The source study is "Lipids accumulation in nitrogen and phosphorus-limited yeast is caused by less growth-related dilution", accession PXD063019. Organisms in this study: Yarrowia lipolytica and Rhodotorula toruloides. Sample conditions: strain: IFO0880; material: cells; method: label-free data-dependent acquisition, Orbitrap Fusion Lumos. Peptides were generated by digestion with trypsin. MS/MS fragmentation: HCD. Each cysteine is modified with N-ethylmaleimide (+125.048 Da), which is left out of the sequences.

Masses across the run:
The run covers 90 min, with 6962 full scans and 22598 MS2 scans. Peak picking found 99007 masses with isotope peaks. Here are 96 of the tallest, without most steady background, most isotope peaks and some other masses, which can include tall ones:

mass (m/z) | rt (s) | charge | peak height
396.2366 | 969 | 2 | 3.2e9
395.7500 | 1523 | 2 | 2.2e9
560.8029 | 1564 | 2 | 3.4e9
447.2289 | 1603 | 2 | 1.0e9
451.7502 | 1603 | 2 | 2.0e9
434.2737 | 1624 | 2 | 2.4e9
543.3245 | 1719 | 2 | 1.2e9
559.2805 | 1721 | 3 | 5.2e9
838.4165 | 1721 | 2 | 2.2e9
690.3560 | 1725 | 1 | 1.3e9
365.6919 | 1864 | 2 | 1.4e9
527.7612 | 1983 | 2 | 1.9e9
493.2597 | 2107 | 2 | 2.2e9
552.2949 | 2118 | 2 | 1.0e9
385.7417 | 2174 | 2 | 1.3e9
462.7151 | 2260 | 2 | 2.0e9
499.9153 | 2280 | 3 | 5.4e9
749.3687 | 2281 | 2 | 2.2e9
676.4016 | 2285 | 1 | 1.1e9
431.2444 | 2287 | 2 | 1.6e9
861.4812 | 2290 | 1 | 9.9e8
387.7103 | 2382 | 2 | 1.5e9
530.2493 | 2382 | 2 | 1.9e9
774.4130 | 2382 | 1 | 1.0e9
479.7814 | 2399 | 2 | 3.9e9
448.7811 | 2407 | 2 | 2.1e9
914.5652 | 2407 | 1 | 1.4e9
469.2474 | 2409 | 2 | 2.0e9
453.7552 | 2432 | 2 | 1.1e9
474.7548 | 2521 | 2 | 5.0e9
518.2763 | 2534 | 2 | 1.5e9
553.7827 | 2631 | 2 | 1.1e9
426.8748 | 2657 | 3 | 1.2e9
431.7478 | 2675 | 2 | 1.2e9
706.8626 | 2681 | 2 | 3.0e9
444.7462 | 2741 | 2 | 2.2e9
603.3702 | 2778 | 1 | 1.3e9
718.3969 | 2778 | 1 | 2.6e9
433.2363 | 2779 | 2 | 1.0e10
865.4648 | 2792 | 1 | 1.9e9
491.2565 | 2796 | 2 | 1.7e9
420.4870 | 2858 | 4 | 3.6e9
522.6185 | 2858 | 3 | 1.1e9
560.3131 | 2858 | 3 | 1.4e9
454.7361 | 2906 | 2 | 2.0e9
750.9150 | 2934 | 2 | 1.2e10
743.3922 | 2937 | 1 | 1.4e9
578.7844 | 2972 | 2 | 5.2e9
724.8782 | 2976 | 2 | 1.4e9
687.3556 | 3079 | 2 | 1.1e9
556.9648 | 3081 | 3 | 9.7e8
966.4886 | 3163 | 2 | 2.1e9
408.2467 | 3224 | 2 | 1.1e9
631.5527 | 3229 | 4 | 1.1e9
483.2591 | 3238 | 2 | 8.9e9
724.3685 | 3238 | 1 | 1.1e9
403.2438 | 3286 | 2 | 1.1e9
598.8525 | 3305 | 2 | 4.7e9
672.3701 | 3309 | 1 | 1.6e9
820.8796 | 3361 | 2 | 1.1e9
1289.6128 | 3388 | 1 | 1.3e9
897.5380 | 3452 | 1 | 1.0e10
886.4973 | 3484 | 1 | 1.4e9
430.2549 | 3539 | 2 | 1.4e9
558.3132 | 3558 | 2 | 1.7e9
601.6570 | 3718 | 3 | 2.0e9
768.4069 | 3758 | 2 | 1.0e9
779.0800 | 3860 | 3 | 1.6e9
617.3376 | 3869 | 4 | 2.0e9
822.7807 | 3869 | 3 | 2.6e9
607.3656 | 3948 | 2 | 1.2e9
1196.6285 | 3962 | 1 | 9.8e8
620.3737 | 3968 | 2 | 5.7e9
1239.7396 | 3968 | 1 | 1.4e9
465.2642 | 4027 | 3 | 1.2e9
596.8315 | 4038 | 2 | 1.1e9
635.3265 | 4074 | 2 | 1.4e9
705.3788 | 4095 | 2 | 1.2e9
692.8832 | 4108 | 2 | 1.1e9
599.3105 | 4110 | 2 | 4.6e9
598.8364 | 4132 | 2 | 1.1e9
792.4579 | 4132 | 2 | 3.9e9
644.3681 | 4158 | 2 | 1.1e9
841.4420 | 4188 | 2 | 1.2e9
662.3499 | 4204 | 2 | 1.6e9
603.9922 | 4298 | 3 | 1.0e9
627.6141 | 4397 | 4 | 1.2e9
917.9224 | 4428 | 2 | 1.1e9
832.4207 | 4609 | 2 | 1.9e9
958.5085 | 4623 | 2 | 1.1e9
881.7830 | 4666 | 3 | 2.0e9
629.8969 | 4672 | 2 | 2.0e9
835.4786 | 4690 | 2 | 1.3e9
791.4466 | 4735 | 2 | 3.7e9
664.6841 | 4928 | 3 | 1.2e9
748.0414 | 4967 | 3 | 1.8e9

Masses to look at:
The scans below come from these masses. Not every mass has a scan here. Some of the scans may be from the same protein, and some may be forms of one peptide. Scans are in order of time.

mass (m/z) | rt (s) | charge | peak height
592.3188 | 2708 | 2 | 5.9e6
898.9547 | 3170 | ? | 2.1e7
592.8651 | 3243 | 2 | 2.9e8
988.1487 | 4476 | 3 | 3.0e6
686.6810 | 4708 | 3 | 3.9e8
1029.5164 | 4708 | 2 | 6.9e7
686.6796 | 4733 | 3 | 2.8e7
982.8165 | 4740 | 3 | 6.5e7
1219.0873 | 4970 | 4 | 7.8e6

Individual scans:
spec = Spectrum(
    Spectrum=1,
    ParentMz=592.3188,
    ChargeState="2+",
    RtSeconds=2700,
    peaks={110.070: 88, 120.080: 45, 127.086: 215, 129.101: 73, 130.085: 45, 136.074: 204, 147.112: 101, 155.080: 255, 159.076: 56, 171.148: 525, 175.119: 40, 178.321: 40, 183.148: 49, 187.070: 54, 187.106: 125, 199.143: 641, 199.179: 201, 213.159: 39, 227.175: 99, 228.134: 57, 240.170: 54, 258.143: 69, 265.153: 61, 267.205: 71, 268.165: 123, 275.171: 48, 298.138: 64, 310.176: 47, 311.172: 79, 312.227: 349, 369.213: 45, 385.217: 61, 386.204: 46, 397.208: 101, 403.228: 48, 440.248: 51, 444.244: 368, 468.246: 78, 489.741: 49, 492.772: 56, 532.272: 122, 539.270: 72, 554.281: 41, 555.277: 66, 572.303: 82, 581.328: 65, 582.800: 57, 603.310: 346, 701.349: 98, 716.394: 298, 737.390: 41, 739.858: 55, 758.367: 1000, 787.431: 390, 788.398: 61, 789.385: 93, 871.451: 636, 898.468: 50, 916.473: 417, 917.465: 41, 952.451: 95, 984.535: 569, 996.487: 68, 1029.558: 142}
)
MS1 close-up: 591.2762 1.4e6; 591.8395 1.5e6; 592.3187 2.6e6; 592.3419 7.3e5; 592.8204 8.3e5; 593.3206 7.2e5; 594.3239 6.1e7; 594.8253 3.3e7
Peak labels: 127.086 is a2; 129.101 is y1-H2O; 130.085 is y1-NH3; 147.112 is y1; 155.080 is b2; 240.170 is a3; 258.143 is y2-NH3; 268.165 is b3; 275.171 is y2; 369.213 is a4; 385.217 is y7-H2O++; 386.204 is y3-NH3; 397.208 is b4; 403.228 is y3; 440.248 is a5; 468.246 is b5; 532.272 is y4; 581.328 is b6; 603.310 is y5; 716.394 is y6; 787.431 is y7; 898.468 is y8-H2O; 916.473 is y8; 1029.558 is y9
Possible sequences:
* GPLEAIAEQQK, very strong, 99%
Protein: Putative WD-repeat protein (FGENESH: predicted gene_6.534, A0A0K3CKL5)

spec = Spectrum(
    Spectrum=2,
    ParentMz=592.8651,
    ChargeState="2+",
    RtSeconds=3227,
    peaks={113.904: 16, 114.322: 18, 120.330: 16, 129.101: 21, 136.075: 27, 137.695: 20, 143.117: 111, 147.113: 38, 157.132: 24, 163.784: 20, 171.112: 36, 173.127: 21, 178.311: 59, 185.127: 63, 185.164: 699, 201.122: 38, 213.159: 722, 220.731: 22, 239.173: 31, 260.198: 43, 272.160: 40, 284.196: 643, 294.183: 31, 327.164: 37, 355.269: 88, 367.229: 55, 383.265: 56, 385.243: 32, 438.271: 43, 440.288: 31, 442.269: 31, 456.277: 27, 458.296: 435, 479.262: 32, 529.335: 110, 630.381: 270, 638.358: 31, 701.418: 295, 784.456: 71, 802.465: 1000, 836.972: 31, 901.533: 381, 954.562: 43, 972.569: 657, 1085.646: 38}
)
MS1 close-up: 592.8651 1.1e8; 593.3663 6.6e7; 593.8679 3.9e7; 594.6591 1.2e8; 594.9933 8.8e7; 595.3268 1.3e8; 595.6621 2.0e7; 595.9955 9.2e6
Peak labels: 129.101 is y1-H2O; 143.117 is int AV-CO; 147.113 is y1; 157.132 is int LA-CO; 171.112 is int AV; 173.127 is int VT-CO; 185.127 is int LA; 185.164 is a2; 201.122 is int VT; 213.159 is b2; 260.198 is y2; 272.160 is int AVT; 284.196 is b3; 355.269 is a4; 383.265 is b4; 385.243 is int LAVT; 440.288 is y4-H2O; 442.269 is y9-H2O++; 458.296 is y4; 529.335 is y5; 630.381 is y6; 701.418 is y7; 784.456 is y8-H2O; 802.465 is y8; 901.533 is y9; 954.562 is y10-H2O; 972.569 is y10; 1085.646 is y11
Possible sequences:
* VLAVTATAPTLK, very strong, 99%
Protein: Aminoimidazole ribonucleotide synthetase (FGENESH: predicted gene_5.449, A0A0K3CDP7)

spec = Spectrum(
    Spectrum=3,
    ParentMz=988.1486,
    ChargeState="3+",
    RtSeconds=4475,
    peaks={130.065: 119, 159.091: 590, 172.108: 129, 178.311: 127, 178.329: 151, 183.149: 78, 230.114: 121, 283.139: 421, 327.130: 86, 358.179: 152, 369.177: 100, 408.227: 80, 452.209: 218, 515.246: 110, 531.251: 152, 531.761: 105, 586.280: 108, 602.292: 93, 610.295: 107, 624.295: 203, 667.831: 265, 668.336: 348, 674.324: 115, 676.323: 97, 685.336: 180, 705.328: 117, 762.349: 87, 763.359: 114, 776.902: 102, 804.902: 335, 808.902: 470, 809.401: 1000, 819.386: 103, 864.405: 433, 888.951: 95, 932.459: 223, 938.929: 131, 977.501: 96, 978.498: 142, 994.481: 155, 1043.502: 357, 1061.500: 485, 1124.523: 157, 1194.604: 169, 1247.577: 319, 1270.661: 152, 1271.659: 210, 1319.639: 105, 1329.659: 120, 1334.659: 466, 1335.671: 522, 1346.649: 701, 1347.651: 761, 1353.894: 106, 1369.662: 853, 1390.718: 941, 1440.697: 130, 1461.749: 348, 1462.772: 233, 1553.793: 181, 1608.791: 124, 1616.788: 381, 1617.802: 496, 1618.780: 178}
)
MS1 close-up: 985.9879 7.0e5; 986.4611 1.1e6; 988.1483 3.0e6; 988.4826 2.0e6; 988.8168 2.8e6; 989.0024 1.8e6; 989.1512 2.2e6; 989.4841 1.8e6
Peak labels: 159.091 is imm(W); 283.139 is int PGQ; 358.179 is int PLM(ox); 531.251 is b11++; 610.295 is y12-H2O++; 624.295 is b12++; 667.831 is y13++; 668.336 is y13++ 13C; 676.323 is y7; 705.328 is b7; 762.349 is b8; 763.359 is y8; 776.902 is y16-CH4SO++; 808.902 is y16++; 819.386 is b9; 864.405 is y9; 932.459 is b10; 977.501 is y10; 1043.502 is b11-H2O; 1061.500 is b11; 1124.523 is y11; 1247.577 is b12; 1270.661 is y13-CH4SO; 1271.659 is y13-CH4SO 13C; 1334.659 is y13; 1335.671 is y13 13C; 1346.649 is b13; 1347.651 is b13 13C; 1616.788 is y16; 1617.802 is y16 13C
Possible sequences:
* NAHEGPVGGLEWVPGQPLM(ox)ITSGGDNSVK, strong, 90%
Protein: Putative WD-repeat protein (FGENESH: predicted gene_6.534, A0A0K3CKL5)

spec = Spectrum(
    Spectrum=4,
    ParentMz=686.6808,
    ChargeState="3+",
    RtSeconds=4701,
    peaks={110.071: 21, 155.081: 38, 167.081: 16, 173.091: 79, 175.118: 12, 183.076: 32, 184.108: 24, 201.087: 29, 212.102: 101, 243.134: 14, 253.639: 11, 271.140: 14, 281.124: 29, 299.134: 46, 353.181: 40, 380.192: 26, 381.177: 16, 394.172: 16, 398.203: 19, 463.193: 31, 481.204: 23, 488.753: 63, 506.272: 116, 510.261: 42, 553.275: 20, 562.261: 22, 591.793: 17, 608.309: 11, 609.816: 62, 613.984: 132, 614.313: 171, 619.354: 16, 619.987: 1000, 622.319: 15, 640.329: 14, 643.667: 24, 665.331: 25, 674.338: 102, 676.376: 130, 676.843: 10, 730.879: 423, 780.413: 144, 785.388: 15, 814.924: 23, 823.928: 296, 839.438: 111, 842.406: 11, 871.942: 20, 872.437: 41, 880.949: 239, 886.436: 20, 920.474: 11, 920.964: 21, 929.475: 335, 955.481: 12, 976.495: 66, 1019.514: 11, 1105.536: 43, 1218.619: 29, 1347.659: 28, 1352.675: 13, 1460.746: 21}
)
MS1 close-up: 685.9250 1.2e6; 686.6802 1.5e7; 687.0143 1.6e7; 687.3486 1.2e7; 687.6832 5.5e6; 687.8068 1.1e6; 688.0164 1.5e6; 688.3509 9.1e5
Peak labels: 110.071 is imm(H); 173.091 is a2; 175.118 is y1; 183.076 is b2-H2O; 184.108 is int PN-CO; 201.087 is b2; 212.102 is int PN; 243.134 is int LE; 253.639 is y4++; 281.124 is int PNS-H2O; 299.134 is int PNS; 380.192 is int LEH; 394.172 is b4-H2O; 398.203 is int PNSV; 481.204 is b5-H2O; 488.753 is y8++; 506.272 is y4; 553.275 is y9++; 609.816 is y10++; 619.354 is y5; 619.987 is y16+++; 640.329 is int PNSVLE; 643.667 is y17+++; 665.331 is y11-H2O++; 674.338 is y11++; 676.376 is y6; 730.879 is y12++; 780.413 is y13++; 814.924 is y14-H2O++; 823.928 is y14++; 839.438 is y7; 871.942 is y15-H2O++; 872.437 is y15-NH3++; 880.949 is y15++; 920.474 is y16-H2O++; 920.964 is y16-NH3++; 929.475 is y16++; 976.495 is y8; 1105.536 is y9; 1218.619 is y10; 1347.659 is y11; 1460.746 is y12
Possible sequences:
* EAPNSVLELEHYGLPFSR, very strong, 99%
Protein: Succinate dehydrogenase [ubiquinone] flavoprotein subunit, mitochondrial (AAT19DRAFT_16281, A0A2T0A2W7)

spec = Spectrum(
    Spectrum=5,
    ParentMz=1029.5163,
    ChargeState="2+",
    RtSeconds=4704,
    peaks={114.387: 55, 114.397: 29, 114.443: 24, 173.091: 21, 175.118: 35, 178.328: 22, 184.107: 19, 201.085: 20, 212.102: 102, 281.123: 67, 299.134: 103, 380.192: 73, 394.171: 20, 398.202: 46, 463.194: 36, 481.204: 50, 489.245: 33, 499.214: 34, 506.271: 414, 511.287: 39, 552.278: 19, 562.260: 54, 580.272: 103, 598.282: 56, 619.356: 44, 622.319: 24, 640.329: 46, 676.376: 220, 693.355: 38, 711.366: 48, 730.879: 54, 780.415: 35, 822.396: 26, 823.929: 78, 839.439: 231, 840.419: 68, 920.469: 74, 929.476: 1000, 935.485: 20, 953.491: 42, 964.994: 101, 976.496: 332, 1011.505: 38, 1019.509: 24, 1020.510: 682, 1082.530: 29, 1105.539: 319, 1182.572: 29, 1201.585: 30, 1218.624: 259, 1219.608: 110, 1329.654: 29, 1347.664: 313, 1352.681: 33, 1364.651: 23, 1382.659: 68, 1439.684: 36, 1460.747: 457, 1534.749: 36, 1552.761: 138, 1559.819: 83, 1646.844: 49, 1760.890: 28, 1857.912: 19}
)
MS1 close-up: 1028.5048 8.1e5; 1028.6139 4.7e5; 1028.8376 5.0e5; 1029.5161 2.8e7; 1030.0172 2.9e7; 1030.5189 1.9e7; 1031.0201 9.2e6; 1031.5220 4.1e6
The same neutral mass as scan 4, at another charge and at about the same time. The peaks in common include scan 4's y9, y10, y11, y12, y12++, y13++, y14++ and y16++.
Peak labels: 173.091 is a2; 175.118 is y1; 184.107 is int PN-CO; 201.085 is b2; 212.102 is int PN; 281.123 is int PNS-H2O; 299.134 is int PNS; 380.192 is int LEH; 394.171 is b4-H2O; 398.202 is int PNSV; 481.204 is b5-H2O; 489.245 is y4-NH3; 499.214 is b5; 506.271 is y4; 511.287 is int PNSVL; 580.272 is b6-H2O; 598.282 is b6; 619.356 is y5; 640.329 is int PNSVLE; 676.376 is y6; 693.355 is b7-H2O; 711.366 is b7; 730.879 is y12++; 780.415 is y13++; 822.396 is b8-H2O; 823.929 is y14++; 839.439 is y7; 920.469 is y16-H2O++; 929.476 is y16++; 935.485 is b9-H2O; 953.491 is b9; 964.994 is y17++; 976.496 is y8; 1020.510 is parent-H2O++; 1082.530 is b10; 1105.539 is y9; 1201.585 is b11-H2O; 1218.624 is y10; 1329.654 is y11-H2O; 1347.664 is y11; 1364.651 is b12-H2O; 1382.659 is b12; 1439.684 is b13; 1460.747 is y12; 1534.749 is b14-H2O; 1552.761 is b14; 1559.819 is y13; 1646.844 is y14; 1760.890 is y15
Possible sequences:
* EAPNSVLELEHYGLPFSR, very strong, 99%
Protein: Succinate dehydrogenase [ubiquinone] flavoprotein subunit, mitochondrial (AAT19DRAFT_16281, A0A2T0A2W7)

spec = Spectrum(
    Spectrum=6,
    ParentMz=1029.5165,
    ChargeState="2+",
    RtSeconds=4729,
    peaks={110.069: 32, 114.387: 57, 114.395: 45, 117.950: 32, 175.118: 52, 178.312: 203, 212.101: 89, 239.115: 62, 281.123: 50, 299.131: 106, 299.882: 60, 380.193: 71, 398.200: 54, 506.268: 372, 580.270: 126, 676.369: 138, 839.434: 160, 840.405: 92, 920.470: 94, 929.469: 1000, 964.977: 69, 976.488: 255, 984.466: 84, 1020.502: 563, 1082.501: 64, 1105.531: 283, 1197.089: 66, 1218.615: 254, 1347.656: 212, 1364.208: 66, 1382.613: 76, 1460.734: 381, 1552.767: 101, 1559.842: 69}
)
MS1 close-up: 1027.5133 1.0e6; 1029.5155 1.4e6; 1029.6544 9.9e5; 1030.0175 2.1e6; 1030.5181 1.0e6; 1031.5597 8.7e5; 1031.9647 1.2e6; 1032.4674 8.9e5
Same precursor as scan 5 and at about the same time. The peaks in common include scan 5's y6, y7, y8, y9, y10, y11, y12 and y16++.
Peak labels: 110.069 is imm(H); 175.118 is y1; 212.101 is int PN; 281.123 is int PNS-H2O; 299.131 is int PNS; 398.200 is int PNSV; 506.268 is y4; 580.270 is b6-H2O; 676.369 is y6; 839.434 is y7; 840.405 is b8; 920.470 is y16-H2O++; 929.469 is y16++; 976.488 is y8; 1020.502 is parent-H2O++; 1105.531 is y9; 1218.615 is y10; 1347.656 is y11; 1460.734 is y12
Possible sequences:
* EAPNSVLELEHYGLPFSR, very strong, 99%
Protein: Succinate dehydrogenase [ubiquinone] flavoprotein subunit, mitochondrial (AAT19DRAFT_16281, A0A2T0A2W7)

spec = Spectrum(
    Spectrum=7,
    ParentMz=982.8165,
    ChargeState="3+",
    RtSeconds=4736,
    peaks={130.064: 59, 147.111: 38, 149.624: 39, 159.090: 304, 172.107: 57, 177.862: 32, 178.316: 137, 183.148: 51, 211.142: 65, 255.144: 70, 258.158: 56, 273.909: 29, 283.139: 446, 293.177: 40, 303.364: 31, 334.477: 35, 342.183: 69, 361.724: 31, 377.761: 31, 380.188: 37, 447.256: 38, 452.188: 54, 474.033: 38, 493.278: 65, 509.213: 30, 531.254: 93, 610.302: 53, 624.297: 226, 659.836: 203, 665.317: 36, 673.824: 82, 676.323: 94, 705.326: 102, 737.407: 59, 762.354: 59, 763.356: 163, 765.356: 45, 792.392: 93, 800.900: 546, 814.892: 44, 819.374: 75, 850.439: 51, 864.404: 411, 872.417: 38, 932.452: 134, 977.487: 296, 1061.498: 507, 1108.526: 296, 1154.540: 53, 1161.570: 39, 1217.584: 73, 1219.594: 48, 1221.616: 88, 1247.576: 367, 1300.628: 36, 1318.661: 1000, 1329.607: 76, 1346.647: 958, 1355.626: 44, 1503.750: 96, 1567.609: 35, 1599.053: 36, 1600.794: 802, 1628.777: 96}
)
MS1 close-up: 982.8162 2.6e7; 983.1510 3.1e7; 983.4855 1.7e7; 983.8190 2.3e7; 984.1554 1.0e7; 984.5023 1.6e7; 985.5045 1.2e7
Compared with scan 3, the neutral mass is about 16.00 Da lighter. The peaks in common include that scan's b11++, b12, b12++, b13, y7, y8, y9 and y10. Moved by the same mass, divided by the ion's charge: scan 3's y11 to 1108.526, y13 to 1318.661, y13++ to 659.836, y16 to 1600.794, y16++ to 800.900.
Peak labels: 147.111 is y1; 159.090 is imm(W); 183.148 is int PL-CO; 211.142 is int PL; 283.139 is int PGQ; 342.183 is int PLM; 447.256 is y4; 452.188 is b4; 493.278 is int PGQPL; 509.213 is b5; 531.254 is b11++; 624.297 is b12++; 659.836 is y13++; 665.317 is b13-NH3++; 673.824 is b13++; 676.323 is y7; 705.326 is b7; 762.354 is b8; 763.356 is y8; 792.392 is y16-NH3++; 800.900 is y16++; 814.892 is b16++; 819.374 is b9; 850.439 is y17++; 864.404 is y9; 932.452 is b10; 977.487 is y10; 1061.498 is b11; 1108.526 is y11; 1221.616 is y12; 1247.576 is b12; 1318.661 is y13; 1329.607 is b13-NH3; 1346.647 is b13; 1503.750 is y15; 1600.794 is y16; 1628.777 is b16
Possible sequences:
* NAHEGPVGGLEWVPGQPLMITSGGDNSVK, very strong, 99%
Protein: Putative WD-repeat protein (FGENESH: predicted gene_6.534, A0A0K3CKL5)

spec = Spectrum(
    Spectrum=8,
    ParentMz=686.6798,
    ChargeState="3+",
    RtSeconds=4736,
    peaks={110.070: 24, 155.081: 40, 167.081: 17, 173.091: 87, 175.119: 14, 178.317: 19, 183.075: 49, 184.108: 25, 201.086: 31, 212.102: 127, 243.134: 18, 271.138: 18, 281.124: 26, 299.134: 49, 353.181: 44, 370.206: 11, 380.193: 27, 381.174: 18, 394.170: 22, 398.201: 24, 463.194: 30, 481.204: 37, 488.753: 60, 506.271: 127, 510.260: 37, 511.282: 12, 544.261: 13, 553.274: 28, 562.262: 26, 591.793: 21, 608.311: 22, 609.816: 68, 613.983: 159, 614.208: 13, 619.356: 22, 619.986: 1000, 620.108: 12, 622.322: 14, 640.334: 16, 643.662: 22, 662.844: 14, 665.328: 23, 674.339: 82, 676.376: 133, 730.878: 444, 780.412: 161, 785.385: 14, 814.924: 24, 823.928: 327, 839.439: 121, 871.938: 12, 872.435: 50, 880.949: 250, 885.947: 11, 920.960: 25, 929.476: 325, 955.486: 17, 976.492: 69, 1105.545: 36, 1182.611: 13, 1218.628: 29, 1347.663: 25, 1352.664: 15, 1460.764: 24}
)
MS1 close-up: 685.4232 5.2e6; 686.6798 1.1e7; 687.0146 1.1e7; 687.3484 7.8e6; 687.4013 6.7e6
The same neutral mass as scan 5, at another charge. The peaks in common include scan 5's y8, y9, y10, y11, y12++, y13++, y14++ and y16++.
Peak labels: 110.070 is imm(H); 173.091 is a2; 175.119 is y1; 183.075 is b2-H2O; 184.108 is int PN-CO; 201.086 is b2; 212.102 is int PN; 243.134 is int LE; 281.124 is int PNS-H2O; 299.134 is int PNS; 380.193 is int LEH; 394.170 is b4-H2O; 398.201 is int PNSV; 481.204 is b5-H2O; 488.753 is y8++; 506.271 is y4; 553.274 is y9++; 609.816 is y10++; 619.356 is y5; 619.986 is y16+++; 643.662 is y17+++; 665.328 is y11-H2O++; 674.339 is y11++; 676.376 is y6; 730.878 is y12++; 780.412 is y13++; 814.924 is y14-H2O++; 823.928 is y14++; 839.439 is y7; 871.938 is y15-H2O++; 872.435 is y15-NH3++; 880.949 is y15++; 920.960 is y16-NH3++; 929.476 is y16++; 976.492 is y8; 1105.545 is y9; 1218.628 is y10; 1347.663 is y11
Possible sequences:
* EAPNSVLELEHYGLPFSR, very strong, 99%
Protein: Succinate dehydrogenase [ubiquinone] flavoprotein subunit, mitochondrial (AAT19DRAFT_16281, A0A2T0A2W7)

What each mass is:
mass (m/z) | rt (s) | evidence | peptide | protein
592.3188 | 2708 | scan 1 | GPLEAIAEQQK | Putative WD-repeat protein (A0A0K3CKL5)
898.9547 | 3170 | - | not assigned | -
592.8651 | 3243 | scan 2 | VLAVTATAPTLK | Aminoimidazole ribonucleotide synthetase (A0A0K3CDP7)
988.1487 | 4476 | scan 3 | NAHEGPVGGLEWVPGQPLM(ox)ITSGGDNSVK | Putative WD-repeat protein (A0A0K3CKL5)
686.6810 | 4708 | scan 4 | EAPNSVLELEHYGLPFSR | Succinate dehydrogenase [ubiquinone] flavoprotein subunit, mitochondrial (A0A2T0A2W7)
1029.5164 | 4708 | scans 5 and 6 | EAPNSVLELEHYGLPFSR | Succinate dehydrogenase [ubiquinone] flavoprotein subunit, mitochondrial (A0A2T0A2W7)
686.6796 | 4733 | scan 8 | EAPNSVLELEHYGLPFSR | Succinate dehydrogenase [ubiquinone] flavoprotein subunit, mitochondrial (A0A2T0A2W7)
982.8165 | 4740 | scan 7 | NAHEGPVGGLEWVPGQPLMITSGGDNSVK | Putative WD-repeat protein (A0A0K3CKL5)
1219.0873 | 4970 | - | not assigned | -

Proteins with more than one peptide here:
- Scans 1, 3 and 7: 2 peptides of Putative WD-repeat protein (FGENESH: predicted gene_6.534, A0A0K3CKL5). These scans cover residues 386-414 and 976-986 of its 1012 residues.